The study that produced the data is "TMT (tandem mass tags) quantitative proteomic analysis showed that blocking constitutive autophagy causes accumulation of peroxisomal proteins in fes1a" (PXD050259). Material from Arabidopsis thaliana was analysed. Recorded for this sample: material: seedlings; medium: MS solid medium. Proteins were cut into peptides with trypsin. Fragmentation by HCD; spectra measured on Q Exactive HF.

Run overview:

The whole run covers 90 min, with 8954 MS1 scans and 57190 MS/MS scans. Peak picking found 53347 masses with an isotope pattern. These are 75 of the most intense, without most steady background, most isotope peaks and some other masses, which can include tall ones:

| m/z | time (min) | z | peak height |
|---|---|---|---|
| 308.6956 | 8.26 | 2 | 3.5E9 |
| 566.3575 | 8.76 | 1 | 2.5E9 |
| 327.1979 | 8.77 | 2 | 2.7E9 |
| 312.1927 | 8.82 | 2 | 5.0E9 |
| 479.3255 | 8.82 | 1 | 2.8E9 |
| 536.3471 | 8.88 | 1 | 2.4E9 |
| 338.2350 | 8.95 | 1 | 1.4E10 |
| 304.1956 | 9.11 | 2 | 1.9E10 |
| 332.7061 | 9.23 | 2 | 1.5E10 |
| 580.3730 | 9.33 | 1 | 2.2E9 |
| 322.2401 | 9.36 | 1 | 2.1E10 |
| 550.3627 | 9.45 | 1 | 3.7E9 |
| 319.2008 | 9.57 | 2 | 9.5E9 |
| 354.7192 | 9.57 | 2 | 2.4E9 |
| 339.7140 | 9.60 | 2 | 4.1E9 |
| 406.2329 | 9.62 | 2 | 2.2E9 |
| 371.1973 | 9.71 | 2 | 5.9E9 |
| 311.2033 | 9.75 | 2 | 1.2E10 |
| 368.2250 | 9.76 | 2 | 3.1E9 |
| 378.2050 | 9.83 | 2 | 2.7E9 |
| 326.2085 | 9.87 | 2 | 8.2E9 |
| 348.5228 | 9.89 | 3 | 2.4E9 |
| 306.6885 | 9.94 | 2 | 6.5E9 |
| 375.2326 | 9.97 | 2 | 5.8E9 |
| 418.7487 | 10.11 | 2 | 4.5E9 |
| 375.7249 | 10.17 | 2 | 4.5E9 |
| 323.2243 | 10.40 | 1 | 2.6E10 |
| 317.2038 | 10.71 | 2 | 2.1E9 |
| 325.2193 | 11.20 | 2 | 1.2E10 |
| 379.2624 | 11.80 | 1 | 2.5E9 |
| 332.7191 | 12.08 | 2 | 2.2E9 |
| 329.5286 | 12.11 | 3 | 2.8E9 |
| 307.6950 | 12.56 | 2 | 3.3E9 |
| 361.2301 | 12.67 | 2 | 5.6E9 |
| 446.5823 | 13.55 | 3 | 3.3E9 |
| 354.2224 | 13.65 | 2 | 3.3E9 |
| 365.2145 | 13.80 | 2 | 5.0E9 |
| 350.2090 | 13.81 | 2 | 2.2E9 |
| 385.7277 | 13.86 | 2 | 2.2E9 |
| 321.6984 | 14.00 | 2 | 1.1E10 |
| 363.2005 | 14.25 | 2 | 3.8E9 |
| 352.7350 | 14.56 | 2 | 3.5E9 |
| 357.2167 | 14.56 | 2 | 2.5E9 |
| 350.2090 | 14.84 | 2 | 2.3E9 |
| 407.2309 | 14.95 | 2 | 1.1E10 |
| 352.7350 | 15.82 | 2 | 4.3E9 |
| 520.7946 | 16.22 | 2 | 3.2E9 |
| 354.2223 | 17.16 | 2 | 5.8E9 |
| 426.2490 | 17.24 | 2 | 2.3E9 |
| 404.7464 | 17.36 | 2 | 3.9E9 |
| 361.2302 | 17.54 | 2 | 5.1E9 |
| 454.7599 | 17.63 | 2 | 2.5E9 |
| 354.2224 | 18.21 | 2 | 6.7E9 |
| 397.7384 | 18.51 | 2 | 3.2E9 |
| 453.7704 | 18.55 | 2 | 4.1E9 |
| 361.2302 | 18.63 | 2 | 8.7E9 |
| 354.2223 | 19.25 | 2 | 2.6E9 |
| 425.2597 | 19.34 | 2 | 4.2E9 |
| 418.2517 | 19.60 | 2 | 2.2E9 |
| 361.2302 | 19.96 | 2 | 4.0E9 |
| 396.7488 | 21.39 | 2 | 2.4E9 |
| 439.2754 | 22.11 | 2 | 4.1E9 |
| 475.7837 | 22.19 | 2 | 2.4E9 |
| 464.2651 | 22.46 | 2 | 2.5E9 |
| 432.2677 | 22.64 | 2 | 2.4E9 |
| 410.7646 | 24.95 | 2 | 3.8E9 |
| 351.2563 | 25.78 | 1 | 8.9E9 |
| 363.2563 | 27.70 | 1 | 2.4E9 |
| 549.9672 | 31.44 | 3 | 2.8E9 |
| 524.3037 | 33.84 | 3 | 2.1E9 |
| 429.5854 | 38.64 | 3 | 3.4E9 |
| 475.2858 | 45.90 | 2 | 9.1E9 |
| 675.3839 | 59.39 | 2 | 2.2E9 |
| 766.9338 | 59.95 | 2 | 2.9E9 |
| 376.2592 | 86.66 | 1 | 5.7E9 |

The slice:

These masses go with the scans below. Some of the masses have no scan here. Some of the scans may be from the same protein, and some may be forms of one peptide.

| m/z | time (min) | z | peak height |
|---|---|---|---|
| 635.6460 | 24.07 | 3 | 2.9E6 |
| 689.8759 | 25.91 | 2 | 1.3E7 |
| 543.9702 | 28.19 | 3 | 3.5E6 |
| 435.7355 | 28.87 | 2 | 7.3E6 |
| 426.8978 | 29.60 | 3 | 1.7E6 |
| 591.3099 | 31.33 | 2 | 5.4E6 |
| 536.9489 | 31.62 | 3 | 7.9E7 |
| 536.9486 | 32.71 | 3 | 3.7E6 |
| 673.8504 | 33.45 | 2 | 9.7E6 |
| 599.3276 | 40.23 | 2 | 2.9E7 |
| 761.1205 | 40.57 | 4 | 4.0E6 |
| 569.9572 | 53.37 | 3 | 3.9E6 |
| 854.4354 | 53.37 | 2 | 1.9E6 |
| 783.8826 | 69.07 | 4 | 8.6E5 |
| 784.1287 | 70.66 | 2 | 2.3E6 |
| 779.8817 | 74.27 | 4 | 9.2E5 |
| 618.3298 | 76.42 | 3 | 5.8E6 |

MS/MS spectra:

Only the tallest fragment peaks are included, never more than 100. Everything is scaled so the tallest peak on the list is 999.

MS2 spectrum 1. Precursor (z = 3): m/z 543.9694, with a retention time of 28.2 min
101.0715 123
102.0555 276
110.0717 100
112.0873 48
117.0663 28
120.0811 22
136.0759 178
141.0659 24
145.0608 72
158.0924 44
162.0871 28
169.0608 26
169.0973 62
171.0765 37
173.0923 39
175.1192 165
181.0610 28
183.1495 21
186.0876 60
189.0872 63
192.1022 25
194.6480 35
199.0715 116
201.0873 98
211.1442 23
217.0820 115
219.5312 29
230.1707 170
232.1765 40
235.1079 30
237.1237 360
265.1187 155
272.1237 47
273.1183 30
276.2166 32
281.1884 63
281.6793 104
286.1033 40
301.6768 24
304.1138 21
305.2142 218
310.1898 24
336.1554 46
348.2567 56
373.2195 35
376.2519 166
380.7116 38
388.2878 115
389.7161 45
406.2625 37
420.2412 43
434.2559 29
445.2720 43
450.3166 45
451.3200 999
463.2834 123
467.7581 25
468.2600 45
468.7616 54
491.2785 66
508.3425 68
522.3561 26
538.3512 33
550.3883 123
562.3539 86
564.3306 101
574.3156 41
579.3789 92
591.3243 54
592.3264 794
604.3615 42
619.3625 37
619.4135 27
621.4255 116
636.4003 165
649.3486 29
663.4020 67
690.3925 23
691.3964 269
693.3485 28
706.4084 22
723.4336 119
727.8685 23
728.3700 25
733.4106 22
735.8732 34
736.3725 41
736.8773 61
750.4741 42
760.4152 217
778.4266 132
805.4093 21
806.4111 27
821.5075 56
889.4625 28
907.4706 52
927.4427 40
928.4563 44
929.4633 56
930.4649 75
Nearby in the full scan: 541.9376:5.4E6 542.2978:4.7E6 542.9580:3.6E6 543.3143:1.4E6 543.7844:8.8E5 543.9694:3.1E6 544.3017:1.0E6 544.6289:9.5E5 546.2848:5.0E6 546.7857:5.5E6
Peptide: [TMTpro]-ASEVSESGQK[TMTpro]
Match confidence: 0.99
Source protein: hypothetical protein (AT9943_LOCUS22579, A0A7G2FHF4)
Labelled peaks:
101.0715	imm Q
102.0555	imm E
117.0663	int. SG-CO
145.0608	int. SG
158.0924	int. GQ-CO
186.0876	int. GQ
189.0872	int. SE-CO
199.0715	int. SE-H2O
217.0820	int. SE
273.1183	int. SGQ
281.6793	y2-NH3++
286.1033	int. SES-H2O
304.1138	int. SES
305.2142	cleaved tag
310.1898	y3-NH3++
348.2567	a1
376.2519	b1
445.2720	b2-H2O
451.3200	y1
463.2834	b2
562.3539	y2-NH3
564.3306	a3
574.3156	b3-H2O
579.3789	y2
592.3264	b3
636.4003	y3
663.4020	a4
691.3964	b4
706.4084	y4-NH3
723.4336	y4
760.4152	b5-H2O
778.4266	b5
889.4625	b6-H2O
907.4706	b6

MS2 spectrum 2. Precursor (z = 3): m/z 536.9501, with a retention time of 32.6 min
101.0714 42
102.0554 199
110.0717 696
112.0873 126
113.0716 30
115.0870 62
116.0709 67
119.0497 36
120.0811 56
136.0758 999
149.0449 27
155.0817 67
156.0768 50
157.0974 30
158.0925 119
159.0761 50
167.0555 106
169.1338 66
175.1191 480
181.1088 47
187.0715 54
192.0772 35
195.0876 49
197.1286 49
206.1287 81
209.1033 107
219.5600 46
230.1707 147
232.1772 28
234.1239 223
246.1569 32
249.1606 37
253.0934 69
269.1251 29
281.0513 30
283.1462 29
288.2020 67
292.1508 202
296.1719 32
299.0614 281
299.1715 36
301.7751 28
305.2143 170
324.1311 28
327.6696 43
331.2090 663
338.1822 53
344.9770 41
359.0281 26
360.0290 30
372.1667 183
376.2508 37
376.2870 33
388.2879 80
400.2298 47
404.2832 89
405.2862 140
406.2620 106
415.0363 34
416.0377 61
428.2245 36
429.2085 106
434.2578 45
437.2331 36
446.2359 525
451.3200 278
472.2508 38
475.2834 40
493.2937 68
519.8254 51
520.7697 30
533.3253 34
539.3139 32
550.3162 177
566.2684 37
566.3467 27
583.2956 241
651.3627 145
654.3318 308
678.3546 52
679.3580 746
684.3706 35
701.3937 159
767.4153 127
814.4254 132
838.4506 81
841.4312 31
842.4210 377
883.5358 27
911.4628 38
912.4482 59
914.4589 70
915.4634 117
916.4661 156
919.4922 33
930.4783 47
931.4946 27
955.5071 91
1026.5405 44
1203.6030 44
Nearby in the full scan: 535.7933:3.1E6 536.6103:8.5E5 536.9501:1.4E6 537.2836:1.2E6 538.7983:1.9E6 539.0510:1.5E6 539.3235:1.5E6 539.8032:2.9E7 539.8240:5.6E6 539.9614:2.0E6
Peptide: [TMTpro]-TSGEYLAHN[Deamidated]GVR
Match confidence: 0.99
Source protein: Probable 2,3-bisphosphoglycerate-independent phosphoglycerate mutase 2 (PGM2, Q9M9K1)
Labelled peaks:
102.0554	imm E
110.0717	imm H
112.0873	imm R-NH3
136.0758	imm Y
157.0974	int. GV
158.0925	y1-NH3
159.0761	int. GE-CO
175.1191	y1
181.1088	int. AH-CO
187.0715	int. GE
209.1033	int. AH
253.0934	int. HN[Deamidated]
292.1508	y5++
305.2143	cleaved tag
324.1311	int. AHN[Deamidated]
327.6696	y6++
331.2090	y3
406.2620	b1
428.2245	y4-H2O
429.2085	y4-NH3
446.2359	y4
475.2834	b2-H2O
493.2937	b2
550.3162	b3
566.2684	y5-NH3
583.2956	y5
651.3627	a4
654.3318	y6
679.3580	b4
767.4153	y7
814.4254	a5
842.4210	b5
930.4783	y8
955.5071	b6
1026.5405	b7

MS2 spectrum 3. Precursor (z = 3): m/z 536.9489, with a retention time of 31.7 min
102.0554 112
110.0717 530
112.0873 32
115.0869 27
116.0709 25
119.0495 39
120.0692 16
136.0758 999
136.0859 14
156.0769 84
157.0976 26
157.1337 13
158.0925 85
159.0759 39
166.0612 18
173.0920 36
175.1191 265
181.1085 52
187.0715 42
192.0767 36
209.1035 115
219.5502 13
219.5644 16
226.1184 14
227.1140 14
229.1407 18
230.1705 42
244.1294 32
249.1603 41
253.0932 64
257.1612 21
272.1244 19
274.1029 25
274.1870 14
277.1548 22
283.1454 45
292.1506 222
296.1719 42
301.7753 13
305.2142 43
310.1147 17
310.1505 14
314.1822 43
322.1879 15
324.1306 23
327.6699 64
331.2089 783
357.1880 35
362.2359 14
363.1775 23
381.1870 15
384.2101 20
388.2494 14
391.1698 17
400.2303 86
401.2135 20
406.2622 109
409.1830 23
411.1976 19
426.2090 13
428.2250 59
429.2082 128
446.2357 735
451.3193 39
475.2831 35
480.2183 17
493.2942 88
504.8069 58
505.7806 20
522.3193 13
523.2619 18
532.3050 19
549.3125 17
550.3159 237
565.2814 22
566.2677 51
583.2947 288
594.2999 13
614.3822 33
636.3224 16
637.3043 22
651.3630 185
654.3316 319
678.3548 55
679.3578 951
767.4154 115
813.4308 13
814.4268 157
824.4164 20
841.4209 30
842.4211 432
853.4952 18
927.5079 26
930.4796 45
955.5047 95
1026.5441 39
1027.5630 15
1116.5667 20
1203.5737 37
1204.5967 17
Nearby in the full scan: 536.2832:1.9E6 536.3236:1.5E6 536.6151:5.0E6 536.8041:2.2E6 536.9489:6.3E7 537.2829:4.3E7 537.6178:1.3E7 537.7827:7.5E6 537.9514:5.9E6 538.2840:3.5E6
The same precursor as scan 2. Recurring here: that scan's y3, y4, y5, y5++, y6, y6++, y7 and y8.
Peptide: [TMTpro]-TSGEYLAHN[Deamidated]GVR
Match confidence: 0.99
Source protein: Probable 2,3-bisphosphoglycerate-independent phosphoglycerate mutase 2 (PGM2, Q9M9K1)
Labelled peaks:
102.0554	imm E
110.0717	imm H
112.0873	imm R-NH3
136.0758	imm Y
157.0976	int. GV
158.0925	y1-NH3
159.0759	int. GE-CO
175.1191	y1
181.1085	int. AH-CO
187.0715	int. GE
209.1035	int. AH
249.1603	int. YL-CO
253.0932	int. HN[Deamidated]
257.1612	y2-NH3
272.1244	int. N[Deamidated]GV
274.1029	int. SGE
274.1870	y2
277.1548	int. YL
292.1506	y5++
305.2142	cleaved tag
310.1147	int. HN[Deamidated]G
314.1822	y3-NH3
322.1879	int. LAH
324.1306	int. AHN[Deamidated]
327.6699	y6++
331.2089	y3
384.2101	y7++
406.2622	b1
409.1830	int. HN[Deamidated]GV
428.2250	y4-H2O
429.2082	y4-NH3
446.2357	y4
475.2831	b2-H2O
493.2942	b2
522.3193	a3
532.3050	b3-H2O
550.3159	b3
566.2677	y5-NH3
583.2947	y5
637.3043	y6-NH3
651.3630	a4
654.3316	y6
679.3578	b4
767.4154	y7
814.4268	a5
824.4164	b5-H2O
842.4211	b5
927.5079	a6
930.4796	y8
955.5047	b6
1026.5441	b7
1203.5737	y11

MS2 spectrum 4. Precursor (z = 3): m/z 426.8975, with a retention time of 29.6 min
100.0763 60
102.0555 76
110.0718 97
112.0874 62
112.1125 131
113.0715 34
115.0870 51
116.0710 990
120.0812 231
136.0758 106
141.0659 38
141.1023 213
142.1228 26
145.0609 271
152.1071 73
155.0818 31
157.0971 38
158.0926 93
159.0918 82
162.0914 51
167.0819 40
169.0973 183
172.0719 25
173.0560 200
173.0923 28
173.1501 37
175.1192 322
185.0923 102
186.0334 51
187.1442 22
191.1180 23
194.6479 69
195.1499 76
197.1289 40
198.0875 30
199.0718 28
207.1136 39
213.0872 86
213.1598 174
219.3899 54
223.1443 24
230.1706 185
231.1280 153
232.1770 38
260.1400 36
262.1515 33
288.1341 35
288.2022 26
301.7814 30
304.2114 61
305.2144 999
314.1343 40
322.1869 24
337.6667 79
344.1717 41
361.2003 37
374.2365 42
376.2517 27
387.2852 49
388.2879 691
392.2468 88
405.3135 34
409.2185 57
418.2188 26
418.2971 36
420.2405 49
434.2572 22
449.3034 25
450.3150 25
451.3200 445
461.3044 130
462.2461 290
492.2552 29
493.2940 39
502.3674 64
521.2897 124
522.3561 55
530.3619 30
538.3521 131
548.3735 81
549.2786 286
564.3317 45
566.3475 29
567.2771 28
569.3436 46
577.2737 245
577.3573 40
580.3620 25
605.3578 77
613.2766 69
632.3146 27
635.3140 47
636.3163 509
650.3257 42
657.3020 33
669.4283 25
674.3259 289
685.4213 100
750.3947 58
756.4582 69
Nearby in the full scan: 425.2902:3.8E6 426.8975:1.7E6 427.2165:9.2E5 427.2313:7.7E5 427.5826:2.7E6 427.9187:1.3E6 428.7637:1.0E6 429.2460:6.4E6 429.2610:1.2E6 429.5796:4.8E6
Peptide: DGK[TMTpro]PDTWR
Match confidence: 0.99
Source protein: Probable 2,3-bisphosphoglycerate-independent phosphoglycerate mutase 2 (PGM2, Q9M9K1)
Labelled peaks:
112.0874	imm R-NH3
145.0609	a2
158.0926	y1-NH3
159.0918	imm W
173.0560	b2
175.1192	y1
305.2144	cleaved tag
337.6667	y5++
344.1717	y2-NH3
361.2003	y2
409.2185	b5++
462.2461	y3
577.2737	y4
577.3573	a3
605.3578	b3
657.3020	y5-NH3
674.3259	y5

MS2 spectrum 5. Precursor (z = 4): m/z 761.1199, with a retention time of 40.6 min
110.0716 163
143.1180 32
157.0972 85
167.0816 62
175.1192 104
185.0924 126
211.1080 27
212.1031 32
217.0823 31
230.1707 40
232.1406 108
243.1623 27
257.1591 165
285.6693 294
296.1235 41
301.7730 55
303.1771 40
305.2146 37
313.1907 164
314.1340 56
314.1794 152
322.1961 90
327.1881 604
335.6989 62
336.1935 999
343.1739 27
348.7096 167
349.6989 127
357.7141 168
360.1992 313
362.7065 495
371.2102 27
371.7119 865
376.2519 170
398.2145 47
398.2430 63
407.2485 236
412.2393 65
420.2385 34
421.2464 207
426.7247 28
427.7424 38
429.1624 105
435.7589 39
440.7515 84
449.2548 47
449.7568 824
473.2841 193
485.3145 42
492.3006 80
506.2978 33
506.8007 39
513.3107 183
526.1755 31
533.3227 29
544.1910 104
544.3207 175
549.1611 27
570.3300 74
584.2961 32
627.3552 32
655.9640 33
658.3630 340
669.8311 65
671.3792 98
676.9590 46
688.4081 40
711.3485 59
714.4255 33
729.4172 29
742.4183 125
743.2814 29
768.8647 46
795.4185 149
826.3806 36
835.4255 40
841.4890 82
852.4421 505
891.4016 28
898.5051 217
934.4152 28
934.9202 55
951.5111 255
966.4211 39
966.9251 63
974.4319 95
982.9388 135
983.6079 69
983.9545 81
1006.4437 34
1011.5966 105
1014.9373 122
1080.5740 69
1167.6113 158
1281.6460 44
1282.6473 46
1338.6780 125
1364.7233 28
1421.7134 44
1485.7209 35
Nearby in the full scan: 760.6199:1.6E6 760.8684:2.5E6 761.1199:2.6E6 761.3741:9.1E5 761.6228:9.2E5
Peptide: [TMTpro]-AHGTAVGLPSEDDM[Oxidation]GNSEVGHNALGAGR at M+2
Match confidence: 0.99
Source protein: Probable 2,3-bisphosphoglycerate-independent phosphoglycerate mutase 2 (PGM2, Q9M9K1) (or a close relative)
Labelled peaks:
110.0716	imm H
157.0972	int. VG
167.0816	int. PS-H2O
175.1192	y1
185.0924	int. PS
217.0823	int. SE
232.1406	y2
257.1591	b2++
285.6693	b3++
296.1235	int. PSE-H2O
303.1771	y3
305.2146	cleaved tag
314.1340	int. PSE
327.1881	b4-H2O++
336.1935	b4++
343.1739	y4-NH3
360.1992	y4
362.7065	b5-H2O++
371.7119	b5++
376.2519	b1
398.2145	y8++
412.2393	b6-H2O++
421.2464	b6++
426.7247	y9++
429.1624	int. PSED
440.7515	b7-H2O++
449.7568	b7++
473.2841	y5
485.3145	a2
506.2978	b8++
506.8007	b8++ isotope
513.3107	b2
544.1910	int. PSEDD
544.3207	y6
570.3300	b3
584.2961	y12++
658.3630	y7
669.8311	y14++
671.3792	b4
676.9590	y20+++
714.4255	a5
742.4183	b5
795.4185	y8
835.4255	y9-NH3
841.4890	b6
852.4421	y9
898.5051	b7
951.5111	y10
982.9388	y20-CH4SO++
1011.5966	b8
1014.9373	y20++

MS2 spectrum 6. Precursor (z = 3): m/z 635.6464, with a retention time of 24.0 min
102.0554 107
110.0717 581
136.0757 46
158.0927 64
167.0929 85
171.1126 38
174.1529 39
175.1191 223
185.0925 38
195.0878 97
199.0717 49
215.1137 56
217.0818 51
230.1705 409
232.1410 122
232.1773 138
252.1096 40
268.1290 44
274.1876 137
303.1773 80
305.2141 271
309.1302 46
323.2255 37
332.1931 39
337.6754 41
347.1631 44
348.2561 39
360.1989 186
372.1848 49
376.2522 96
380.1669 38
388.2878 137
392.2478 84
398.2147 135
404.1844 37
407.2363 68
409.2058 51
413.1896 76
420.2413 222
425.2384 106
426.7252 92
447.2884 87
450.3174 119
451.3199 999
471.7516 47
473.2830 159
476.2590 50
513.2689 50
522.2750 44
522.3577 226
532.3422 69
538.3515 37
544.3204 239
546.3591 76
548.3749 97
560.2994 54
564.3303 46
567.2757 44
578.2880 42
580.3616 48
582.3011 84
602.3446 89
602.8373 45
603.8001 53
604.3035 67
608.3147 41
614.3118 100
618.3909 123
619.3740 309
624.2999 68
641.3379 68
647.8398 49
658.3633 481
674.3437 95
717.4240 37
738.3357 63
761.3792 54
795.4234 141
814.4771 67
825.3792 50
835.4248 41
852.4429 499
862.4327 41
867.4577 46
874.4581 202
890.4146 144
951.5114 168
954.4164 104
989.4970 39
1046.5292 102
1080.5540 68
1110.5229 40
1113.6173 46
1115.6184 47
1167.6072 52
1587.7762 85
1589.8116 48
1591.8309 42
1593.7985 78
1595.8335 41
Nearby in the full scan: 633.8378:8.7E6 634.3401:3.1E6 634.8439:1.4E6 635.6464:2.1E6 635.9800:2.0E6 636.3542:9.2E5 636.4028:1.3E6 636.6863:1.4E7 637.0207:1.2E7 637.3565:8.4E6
Peptide: [TMTpro]-DM[Oxidation]GNSEVGHNALGAGR
Match confidence: 0.99
Source protein: Probable 2,3-bisphosphoglycerate-independent phosphoglycerate mutase 2 (PGM2, Q9M9K1) (or a close relative)
Labelled peaks:
102.0554	imm E
110.0717	imm H
158.0927	y1-NH3
175.1191	y1
215.1137	y2-NH3
232.1410	y2
303.1773	y3
305.2141	cleaved tag
309.1302	int. GHN
360.1989	y4
380.1669	int. GHNA
392.2478	a1
398.2147	y8++
420.2413	b1
426.7252	y9++
473.2830	y5
476.2590	y10++
544.3204	y6
560.2994	b3-CH4SO
567.2757	b2
614.3118	precursor-CH4SO+++
624.2999	b3
641.3379	y7-NH3
658.3633	y7
674.3437	b4-CH4SO
738.3357	b4
761.3792	b5-CH4SO
795.4234	y8
825.3792	b5
835.4248	y9-NH3
852.4429	y9
890.4146	b6-CH4SO
951.5114	y10
954.4164	b6
1080.5540	y11

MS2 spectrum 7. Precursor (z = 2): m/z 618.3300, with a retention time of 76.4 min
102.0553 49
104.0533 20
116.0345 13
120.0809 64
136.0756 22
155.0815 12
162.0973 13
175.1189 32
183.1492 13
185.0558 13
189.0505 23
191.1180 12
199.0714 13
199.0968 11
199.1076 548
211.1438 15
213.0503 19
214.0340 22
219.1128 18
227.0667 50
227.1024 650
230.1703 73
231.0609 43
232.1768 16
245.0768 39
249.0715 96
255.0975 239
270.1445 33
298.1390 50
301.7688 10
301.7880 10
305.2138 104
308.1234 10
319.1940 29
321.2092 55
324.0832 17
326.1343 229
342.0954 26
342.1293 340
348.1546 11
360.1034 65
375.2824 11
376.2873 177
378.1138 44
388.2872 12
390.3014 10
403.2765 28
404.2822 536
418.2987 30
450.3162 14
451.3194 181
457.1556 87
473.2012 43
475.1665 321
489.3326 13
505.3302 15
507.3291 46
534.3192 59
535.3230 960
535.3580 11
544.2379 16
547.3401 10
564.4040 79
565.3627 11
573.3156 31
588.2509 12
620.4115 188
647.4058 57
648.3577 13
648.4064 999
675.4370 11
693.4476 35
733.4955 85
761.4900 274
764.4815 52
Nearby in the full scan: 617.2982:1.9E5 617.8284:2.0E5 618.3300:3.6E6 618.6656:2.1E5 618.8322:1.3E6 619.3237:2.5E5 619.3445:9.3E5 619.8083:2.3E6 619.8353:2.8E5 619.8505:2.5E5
Peptide: no confident match

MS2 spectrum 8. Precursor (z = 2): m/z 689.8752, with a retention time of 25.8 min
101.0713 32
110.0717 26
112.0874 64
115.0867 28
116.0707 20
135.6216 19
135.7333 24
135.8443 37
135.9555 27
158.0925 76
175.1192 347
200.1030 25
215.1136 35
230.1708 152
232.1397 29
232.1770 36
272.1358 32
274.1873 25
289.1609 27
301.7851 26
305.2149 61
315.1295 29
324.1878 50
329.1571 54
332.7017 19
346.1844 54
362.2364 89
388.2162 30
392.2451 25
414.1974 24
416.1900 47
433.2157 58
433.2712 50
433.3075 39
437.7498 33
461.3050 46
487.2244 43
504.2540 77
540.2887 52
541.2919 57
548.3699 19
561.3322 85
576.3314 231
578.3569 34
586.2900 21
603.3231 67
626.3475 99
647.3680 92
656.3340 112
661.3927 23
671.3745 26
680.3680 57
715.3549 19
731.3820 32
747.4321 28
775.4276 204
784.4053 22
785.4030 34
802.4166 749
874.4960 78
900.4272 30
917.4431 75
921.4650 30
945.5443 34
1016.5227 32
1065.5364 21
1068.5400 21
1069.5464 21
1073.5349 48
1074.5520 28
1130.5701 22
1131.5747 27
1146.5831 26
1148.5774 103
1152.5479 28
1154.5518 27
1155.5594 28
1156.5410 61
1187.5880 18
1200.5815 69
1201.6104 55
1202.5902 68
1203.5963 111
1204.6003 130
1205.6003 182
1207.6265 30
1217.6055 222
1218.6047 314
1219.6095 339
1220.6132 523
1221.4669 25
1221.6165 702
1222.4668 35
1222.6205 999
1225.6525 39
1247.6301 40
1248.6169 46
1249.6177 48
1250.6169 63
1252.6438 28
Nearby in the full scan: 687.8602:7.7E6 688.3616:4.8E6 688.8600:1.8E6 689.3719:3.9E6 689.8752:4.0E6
Peptide: [TMTpro]-GVDAQVASGGGR at M+1
Match confidence: 0.99
Source protein: Probable 2,3-bisphosphoglycerate-independent phosphoglycerate mutase 2 (PGM2, Q9M9K1)
Labelled peaks:
101.0713	imm Q
112.0874	imm R-NH3
158.0925	y1-NH3
175.1192	y1
215.1136	y2-NH3
232.1397	y2
272.1358	y3-NH3
289.1609	y3
305.2149	cleaved tag
315.1295	int. DAQ
329.1571	y4-NH3
346.1844	y4
362.2364	b1
414.1974	int. VDAQ
416.1900	y5-NH3
433.2157	y5
433.3075	a2
461.3050	b2
487.2244	y6-NH3
504.2540	y6
576.3314	b3
586.2900	y7-NH3
603.3231	y7
647.3680	b4
680.3680	precursor-H2O++
731.3820	y8
747.4321	a5
775.4276	b5
784.4053	y9-H2O
785.4030	y9-H2O isotope
802.4166	y9
874.4960	b6
900.4272	y10-NH3
917.4431	y10
1016.5227	y11

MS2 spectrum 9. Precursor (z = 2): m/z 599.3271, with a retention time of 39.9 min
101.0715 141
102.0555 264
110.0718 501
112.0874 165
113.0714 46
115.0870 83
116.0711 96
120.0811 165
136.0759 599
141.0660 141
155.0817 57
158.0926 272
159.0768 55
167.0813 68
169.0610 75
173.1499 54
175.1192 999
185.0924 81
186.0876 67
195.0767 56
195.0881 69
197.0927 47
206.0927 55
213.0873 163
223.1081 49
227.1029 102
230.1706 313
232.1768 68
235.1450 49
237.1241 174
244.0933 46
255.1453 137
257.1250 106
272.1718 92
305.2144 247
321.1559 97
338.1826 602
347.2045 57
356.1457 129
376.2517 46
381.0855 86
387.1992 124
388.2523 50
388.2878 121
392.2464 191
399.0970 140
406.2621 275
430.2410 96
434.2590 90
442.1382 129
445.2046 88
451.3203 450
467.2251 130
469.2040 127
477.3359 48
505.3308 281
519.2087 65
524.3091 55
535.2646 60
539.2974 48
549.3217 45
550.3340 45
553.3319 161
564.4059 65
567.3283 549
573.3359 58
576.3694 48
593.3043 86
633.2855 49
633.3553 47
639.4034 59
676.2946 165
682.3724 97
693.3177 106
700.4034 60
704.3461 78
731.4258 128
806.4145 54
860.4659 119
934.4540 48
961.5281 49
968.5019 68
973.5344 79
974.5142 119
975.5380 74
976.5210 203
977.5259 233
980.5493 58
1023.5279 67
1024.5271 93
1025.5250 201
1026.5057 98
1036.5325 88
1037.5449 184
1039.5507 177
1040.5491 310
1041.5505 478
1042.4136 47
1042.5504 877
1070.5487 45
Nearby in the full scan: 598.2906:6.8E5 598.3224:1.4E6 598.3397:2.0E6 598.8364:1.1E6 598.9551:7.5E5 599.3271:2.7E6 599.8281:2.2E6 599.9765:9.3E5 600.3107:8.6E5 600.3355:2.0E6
Peptide: [TMTpro]-SLPEEYR
Match confidence: 0.95
Source protein: Probable envelope ADP,ATP carrier protein, chloroplastic (EAAC, O65023)
Labelled peaks:
102.0555	imm E
112.0874	imm R-NH3
136.0759	imm Y
158.0926	y1-NH3
175.1192	y1
305.2144	cleaved tag
321.1559	y2-NH3
338.1826	y2
356.1457	int. PEE
392.2464	b1
467.2251	y3
477.3359	a2
505.3308	b2
519.2087	int. PEEY
676.2946	y5-NH3
693.3177	y5
731.4258	b4
860.4659	b5
1023.5279	b6

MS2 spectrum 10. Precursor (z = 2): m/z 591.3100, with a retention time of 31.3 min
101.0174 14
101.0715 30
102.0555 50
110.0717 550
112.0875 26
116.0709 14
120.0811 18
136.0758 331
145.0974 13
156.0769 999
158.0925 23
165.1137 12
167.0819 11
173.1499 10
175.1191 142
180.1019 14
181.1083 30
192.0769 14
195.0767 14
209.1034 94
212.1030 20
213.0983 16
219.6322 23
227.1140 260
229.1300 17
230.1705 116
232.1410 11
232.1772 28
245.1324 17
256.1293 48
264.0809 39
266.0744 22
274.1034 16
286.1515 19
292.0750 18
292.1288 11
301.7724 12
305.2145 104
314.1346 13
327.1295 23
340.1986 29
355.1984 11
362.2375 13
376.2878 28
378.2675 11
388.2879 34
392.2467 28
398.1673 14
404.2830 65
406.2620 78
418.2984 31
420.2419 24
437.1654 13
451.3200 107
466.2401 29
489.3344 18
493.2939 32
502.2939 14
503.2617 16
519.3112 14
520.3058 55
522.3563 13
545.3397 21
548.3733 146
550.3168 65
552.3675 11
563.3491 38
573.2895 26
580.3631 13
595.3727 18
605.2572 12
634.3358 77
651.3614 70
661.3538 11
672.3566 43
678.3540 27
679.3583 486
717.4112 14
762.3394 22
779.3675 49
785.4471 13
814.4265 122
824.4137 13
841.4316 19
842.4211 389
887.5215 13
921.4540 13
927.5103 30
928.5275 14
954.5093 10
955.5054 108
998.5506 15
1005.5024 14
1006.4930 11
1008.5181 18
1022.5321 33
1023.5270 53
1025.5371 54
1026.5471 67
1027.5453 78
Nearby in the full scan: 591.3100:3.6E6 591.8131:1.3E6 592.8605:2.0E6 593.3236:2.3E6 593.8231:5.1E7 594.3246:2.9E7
Against scan 3, this peptide measures about 427.22 Da lighter. The peaks in common include that scan's b1, b2, b3, b4, b5, b6 and b7. Moved by the same mass: scan 3's y5 to 156.0769 (y1 here), y6 to 227.1140 (y2 here), y7 to 340.1986 (y3 here), y8 to 503.2617 (y4 here).
Peptide: [TMTpro]-TSGEYLAH
Match confidence: 0.99
Source protein: Probable 2,3-bisphosphoglycerate-independent phosphoglycerate mutase 2 (PGM2, Q9M9K1)
Labelled peaks:
102.0555	imm E
110.0717	imm H
136.0758	imm Y
156.0769	y1
209.1034	y2-H2O
227.1140	y2
274.1034	int. SGE
305.2145	cleaved tag
340.1986	y3
378.2675	a1
406.2620	b1
437.1654	int. SGEY
493.2939	b2
503.2617	y4
550.3168	b3
651.3614	a4
661.3538	b4-H2O
679.3583	b4
814.4265	a5
824.4137	b5-H2O
842.4211	b5
927.5103	a6
955.5054	b6
998.5506	a7
1026.5471	b7
1027.5453	b7 isotope

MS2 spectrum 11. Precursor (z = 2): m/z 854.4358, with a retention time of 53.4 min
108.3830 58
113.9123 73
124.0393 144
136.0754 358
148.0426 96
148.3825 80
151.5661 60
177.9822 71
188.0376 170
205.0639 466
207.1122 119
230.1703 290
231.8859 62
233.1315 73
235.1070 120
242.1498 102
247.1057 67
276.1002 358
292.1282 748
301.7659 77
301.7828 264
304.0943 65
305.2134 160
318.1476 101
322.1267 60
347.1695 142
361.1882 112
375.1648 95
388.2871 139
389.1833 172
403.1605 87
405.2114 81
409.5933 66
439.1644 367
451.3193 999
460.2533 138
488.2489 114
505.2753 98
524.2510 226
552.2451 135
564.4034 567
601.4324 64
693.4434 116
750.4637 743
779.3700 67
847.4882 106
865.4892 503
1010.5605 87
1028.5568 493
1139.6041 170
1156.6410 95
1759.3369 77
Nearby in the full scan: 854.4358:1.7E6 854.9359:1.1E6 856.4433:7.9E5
Peptide: YAGM[Oxidation]LQYDGELK[TMTpro]
Match confidence: 0.99
Source protein: Probable 2,3-bisphosphoglycerate-independent phosphoglycerate mutase 2 (PGM2, Q9M9K1) (or a close relative)
Labelled peaks:
136.0754	imm Y
205.0639	int. GM[Oxidation]
207.1122	a2
235.1070	b2
242.1498	int. LQ
276.1002	int. AGM[Oxidation]
292.1282	b3
305.2134	cleaved tag
318.1476	int. GM[Oxidation]L
375.1648	b4-CH4SO
389.1833	int. M[Oxidation]LQ
405.2114	int. LQY
439.1644	b4
451.3193	y1
488.2489	b5-CH4SO
524.2510	a5
552.2451	b5
564.4034	y2
693.4434	y3
750.4637	y4
779.3700	b7-CH4SO
847.4882	y5-H2O
865.4892	y5
1028.5568	y6

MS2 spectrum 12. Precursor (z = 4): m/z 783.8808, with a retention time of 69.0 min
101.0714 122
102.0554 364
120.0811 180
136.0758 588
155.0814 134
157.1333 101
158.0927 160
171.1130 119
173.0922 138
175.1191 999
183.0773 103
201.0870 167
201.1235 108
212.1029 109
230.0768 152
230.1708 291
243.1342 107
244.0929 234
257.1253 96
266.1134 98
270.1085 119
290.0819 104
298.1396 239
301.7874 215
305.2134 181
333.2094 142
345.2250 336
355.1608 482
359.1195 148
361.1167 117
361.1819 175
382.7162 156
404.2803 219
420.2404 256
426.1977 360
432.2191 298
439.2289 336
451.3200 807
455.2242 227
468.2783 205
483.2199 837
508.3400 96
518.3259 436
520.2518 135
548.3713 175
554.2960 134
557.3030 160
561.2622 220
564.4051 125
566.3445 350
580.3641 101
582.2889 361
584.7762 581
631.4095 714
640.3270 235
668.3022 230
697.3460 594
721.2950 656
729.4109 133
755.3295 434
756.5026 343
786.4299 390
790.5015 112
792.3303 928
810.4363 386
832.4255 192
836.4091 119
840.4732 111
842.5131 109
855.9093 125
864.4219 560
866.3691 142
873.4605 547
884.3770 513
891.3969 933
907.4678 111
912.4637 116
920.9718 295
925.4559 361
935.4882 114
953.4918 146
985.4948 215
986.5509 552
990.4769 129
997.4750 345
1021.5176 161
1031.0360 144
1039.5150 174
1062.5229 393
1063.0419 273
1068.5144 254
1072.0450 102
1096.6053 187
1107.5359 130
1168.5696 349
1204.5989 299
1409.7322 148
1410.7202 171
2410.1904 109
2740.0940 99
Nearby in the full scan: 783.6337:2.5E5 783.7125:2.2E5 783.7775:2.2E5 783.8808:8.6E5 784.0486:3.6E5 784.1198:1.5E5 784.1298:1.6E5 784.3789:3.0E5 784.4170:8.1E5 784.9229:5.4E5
Peptide: [TMTpro]-VNLPNGDM[Oxidation]VGHTGDIEATVVAC[Carbamidomethyl]EAADR at M+1
Match confidence: 0.99
Source protein: Probable 2,3-bisphosphoglycerate-independent phosphoglycerate mutase 2 (PGM2, Q9M9K1)
Labelled peaks:
102.0554	imm E
158.0927	y1-NH3
175.1191	y1
305.2134	cleaved tag
361.1167	int. AC[Carbamidomethyl]E
361.1819	y3
404.2803	b1
432.2191	y4
439.2289	int. NLPN
518.3259	b2
561.2622	y5
631.4095	b3
721.2950	y6
792.3303	y7
842.5131	b5
855.9093	b14-NH3++
864.4219	b14++
891.3969	y8
912.4637	b15-NH3++
920.9718	b15++
985.4948	b16++
990.4769	y9
1062.5229	b18-H2O++

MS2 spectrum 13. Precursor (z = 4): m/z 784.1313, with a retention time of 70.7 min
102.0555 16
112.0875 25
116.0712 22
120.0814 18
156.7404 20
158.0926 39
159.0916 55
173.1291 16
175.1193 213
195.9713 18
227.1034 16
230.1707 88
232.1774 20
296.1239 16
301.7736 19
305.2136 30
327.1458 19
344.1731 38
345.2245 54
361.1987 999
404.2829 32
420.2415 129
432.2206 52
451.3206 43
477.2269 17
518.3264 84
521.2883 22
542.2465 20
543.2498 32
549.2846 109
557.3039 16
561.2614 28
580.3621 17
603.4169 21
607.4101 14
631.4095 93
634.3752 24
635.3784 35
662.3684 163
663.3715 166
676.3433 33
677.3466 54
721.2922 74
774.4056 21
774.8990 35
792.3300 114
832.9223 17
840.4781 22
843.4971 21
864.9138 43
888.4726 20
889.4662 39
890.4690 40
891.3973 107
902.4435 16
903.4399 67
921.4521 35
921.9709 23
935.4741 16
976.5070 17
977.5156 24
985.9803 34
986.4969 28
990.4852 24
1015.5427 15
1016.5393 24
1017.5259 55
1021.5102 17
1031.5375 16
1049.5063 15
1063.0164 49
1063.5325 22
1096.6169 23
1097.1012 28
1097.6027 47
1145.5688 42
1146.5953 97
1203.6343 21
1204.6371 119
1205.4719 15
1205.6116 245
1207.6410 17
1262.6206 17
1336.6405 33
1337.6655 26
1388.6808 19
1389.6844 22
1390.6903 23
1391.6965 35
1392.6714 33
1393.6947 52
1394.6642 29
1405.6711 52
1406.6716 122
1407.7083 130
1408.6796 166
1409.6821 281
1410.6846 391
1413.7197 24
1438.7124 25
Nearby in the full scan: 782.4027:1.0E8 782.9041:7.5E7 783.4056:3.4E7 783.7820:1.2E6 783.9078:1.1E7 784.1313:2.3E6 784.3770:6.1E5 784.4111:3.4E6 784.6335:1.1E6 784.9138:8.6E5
Peptide: [TMTpro]-VNLPN[Deamidated]GDM[Oxidation]VGHTGDIEATVVAC[Carbamidomethyl]EAADR at M+1
Match confidence: 0.90
Source protein: Probable 2,3-bisphosphoglycerate-independent phosphoglycerate mutase 2 (PGM2, Q9M9K1)
Labelled peaks:
102.0555	imm E
112.0875	imm R-NH3
158.0926	y1-NH3
175.1193	y1
305.2136	cleaved tag
404.2829	b1
432.2206	y4
518.3264	b2
543.2498	y5-H2O
561.2614	y5
603.4169	a3
631.4095	b3
721.2922	y6
792.3300	y7
843.4971	b5
864.9138	b14++
891.3973	y8
921.4521	b15++
985.9803	b16++
990.4852	y9
1015.5427	b7
1016.5393	b7 isotope
1021.5102	b17++
1063.0164	b18-H2O++
1145.5688	b8-NH3
1438.7124	b11-NH3

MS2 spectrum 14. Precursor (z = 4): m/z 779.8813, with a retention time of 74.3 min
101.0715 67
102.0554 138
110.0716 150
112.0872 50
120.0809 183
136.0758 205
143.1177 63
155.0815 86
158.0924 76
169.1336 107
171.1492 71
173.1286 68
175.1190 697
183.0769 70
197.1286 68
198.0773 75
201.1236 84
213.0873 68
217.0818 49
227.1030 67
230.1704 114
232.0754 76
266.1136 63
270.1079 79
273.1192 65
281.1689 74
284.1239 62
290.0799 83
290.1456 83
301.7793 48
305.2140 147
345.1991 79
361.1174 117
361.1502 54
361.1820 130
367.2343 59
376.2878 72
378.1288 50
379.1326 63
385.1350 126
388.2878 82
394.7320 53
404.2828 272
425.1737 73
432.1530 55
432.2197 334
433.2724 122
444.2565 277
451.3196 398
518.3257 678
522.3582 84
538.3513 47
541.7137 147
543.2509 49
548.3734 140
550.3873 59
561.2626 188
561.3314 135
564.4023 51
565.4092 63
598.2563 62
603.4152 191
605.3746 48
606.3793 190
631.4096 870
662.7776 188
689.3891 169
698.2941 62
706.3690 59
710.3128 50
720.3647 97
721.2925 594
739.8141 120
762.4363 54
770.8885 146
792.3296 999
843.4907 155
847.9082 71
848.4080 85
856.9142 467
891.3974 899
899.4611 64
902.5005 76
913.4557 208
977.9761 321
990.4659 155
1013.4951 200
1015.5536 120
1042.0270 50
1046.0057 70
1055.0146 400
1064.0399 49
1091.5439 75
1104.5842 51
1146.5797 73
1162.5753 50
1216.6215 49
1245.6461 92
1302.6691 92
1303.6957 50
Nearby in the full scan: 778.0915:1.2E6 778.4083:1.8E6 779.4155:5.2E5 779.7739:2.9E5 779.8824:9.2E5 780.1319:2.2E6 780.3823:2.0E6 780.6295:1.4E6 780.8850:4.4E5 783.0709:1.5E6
Peptide: [TMTpro]-VNLPN[Deamidated]GDMVGHTGDIEATVVAC[Carbamidomethyl]EAADR
Match confidence: 0.98
Source protein: Probable 2,3-bisphosphoglycerate-independent phosphoglycerate mutase 2 (PGM2, Q9M9K1)
Labelled peaks:
102.0554	imm E
110.0716	imm H
112.0872	imm R-NH3
158.0924	y1-NH3
173.1286	int. TV-CO
175.1190	y1
201.1236	int. TV
213.0873	int. PN[Deamidated]
232.0754	int. AC[Carbamidomethyl]
270.1079	int. PN[Deamidated]G
273.1192	y2-NH3
290.0799	int. C[Carbamidomethyl]E
290.1456	y2
305.2140	cleaved tag
361.1174	int. AC[Carbamidomethyl]E
361.1502	y6++
361.1820	y3
376.2878	a1
385.1350	int. PN[Deamidated]GD
404.2828	b1
432.1530	int. AC[Carbamidomethyl]EA
432.2197	y4
518.3257	b2
543.2509	y5-H2O
561.2626	y5
603.4152	a3
631.4096	b3
720.3647	b11++
721.2925	y6
770.8885	b12++
792.3296	y7
843.4907	b5
847.9082	b14-H2O++
848.4080	b14-NH3++
856.9142	b14++
891.3974	y8
913.4557	b15++
977.9761	b16++
990.4659	y9
1013.4951	b17++
1055.0146	b18-H2O++
1146.5797	b8
1245.6461	b9
1302.6691	b10

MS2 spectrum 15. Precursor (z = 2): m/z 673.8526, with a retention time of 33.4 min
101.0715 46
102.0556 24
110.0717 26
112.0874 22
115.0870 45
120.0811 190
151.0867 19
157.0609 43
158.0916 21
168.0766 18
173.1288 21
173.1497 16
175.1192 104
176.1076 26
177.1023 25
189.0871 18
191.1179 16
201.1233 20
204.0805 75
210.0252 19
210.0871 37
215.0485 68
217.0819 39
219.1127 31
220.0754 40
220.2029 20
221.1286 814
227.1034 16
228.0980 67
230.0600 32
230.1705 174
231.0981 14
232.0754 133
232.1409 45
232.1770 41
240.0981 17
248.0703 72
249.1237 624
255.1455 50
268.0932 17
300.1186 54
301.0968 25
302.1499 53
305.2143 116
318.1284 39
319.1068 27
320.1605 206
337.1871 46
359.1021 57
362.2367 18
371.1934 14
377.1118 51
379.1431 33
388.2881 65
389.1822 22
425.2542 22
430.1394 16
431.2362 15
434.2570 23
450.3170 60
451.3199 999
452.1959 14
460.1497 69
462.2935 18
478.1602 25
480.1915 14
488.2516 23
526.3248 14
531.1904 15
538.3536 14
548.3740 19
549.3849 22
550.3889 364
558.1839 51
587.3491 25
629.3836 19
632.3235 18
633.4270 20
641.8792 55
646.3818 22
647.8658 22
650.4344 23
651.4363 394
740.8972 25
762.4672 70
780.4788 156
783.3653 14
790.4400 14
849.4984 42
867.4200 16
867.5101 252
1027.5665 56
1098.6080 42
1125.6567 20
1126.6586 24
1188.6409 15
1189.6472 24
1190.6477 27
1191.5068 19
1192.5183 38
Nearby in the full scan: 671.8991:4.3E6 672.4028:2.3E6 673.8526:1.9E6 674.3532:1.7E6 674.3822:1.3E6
Peptide: TFAC[Carbamidomethyl]SETVK[TMTpro]
Match confidence: 0.99
Source protein: Probable 2,3-bisphosphoglycerate-independent phosphoglycerate mutase 2 (PGM2, Q9M9K1) (or a close relative)
Labelled peaks:
102.0556	imm E
120.0811	imm F
173.1288	int. TV-CO
189.0871	int. SE-CO
191.1179	int. FA-CO
201.1233	int. TV
204.0805	int. AC[Carbamidomethyl]-CO
217.0819	int. SE
219.1127	int. FA
220.0754	int. C[Carbamidomethyl]S-CO
221.1286	a2
230.0600	int. C[Carbamidomethyl]S-H2O
231.0981	int. ET
232.0754	int. AC[Carbamidomethyl]
248.0703	int. C[Carbamidomethyl]S
249.1237	b2
300.1186	int. SET-H2O
301.0968	int. AC[Carbamidomethyl]S-H2O
302.1499	b3-H2O
305.2143	cleaved tag
318.1284	int. SET
319.1068	int. AC[Carbamidomethyl]S
320.1605	b3
359.1021	int. C[Carbamidomethyl]SE-H2O
377.1118	int. C[Carbamidomethyl]SE
379.1431	int. FAC[Carbamidomethyl]
425.2542	y5-H2O++
434.2570	y5++
451.3199	y1
452.1959	a4
478.1602	int. C[Carbamidomethyl]SET
480.1915	b4
550.3889	y2
633.4270	y3-H2O
651.4363	y3
762.4672	y4-H2O
780.4788	y4
849.4984	y5-H2O
867.5101	y5

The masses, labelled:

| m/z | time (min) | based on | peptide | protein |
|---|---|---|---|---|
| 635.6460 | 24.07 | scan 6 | [TMTpro]-DM[Oxidation]GNSEVGHNALGAGR | PGM2 (or a close relative) |
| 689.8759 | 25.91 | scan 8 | [TMTpro]-GVDAQVASGGGR at M+1 | PGM2 |
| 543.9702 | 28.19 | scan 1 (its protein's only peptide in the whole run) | [TMTpro]-ASEVSESGQK[TMTpro] | hypothetical protein (A0A7G2FHF4) (rests on one peptide) |
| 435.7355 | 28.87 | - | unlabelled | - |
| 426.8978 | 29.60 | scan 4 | DGK[TMTpro]PDTWR | PGM2 |
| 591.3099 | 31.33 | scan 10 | [TMTpro]-TSGEYLAH | PGM2 |
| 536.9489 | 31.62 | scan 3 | [TMTpro]-TSGEYLAHN[Deamidated]GVR | PGM2 |
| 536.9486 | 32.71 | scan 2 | [TMTpro]-TSGEYLAHN[Deamidated]GVR | PGM2 |
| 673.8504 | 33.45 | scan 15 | TFAC[Carbamidomethyl]SETVK[TMTpro] | PGM2 (or a close relative) |
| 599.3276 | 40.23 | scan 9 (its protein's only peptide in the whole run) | [TMTpro]-SLPEEYR | EAAC (rests on one peptide) |
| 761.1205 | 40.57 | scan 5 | [TMTpro]-AHGTAVGLPSEDDM[Oxidation]GNSEVGHNALGAGR at M+2 | PGM2 (or a close relative) |
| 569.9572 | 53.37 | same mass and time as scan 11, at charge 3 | YAGM[Oxidation]LQYDGELK[TMTpro] | PGM2 (or a close relative) |
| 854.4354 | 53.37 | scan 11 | YAGM[Oxidation]LQYDGELK[TMTpro] | PGM2 (or a close relative) |
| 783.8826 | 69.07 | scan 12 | [TMTpro]-VNLPNGDM[Oxidation]VGHTGDIEATVVAC[Carbamidomethyl]EAADR at M+1 | PGM2 |
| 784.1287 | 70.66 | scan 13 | [TMTpro]-VNLPN[Deamidated]GDM[Oxidation]VGHTGDIEATVVAC[Carbamidomethyl]EAADR at M+1 | PGM2 |
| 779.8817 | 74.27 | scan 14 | [TMTpro]-VNLPN[Deamidated]GDMVGHTGDIEATVVAC[Carbamidomethyl]EAADR | PGM2 |
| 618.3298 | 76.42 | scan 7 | unlabelled | - |

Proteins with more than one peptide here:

- Scans 2, 3, 4, 5, 6, 8, 10, 11, 12, 13, 14 and 15: 9 peptides of Probable 2,3-bisphosphoglycerate-independent phosphoglycerate mutase 2 (PGM2, Q9M9K1). These scans cover residues 55-62, 66-93, 196-207, 316-327, 342-362 and 425-451 of its 560 residues. 4 of the peptides could also come from a close relative.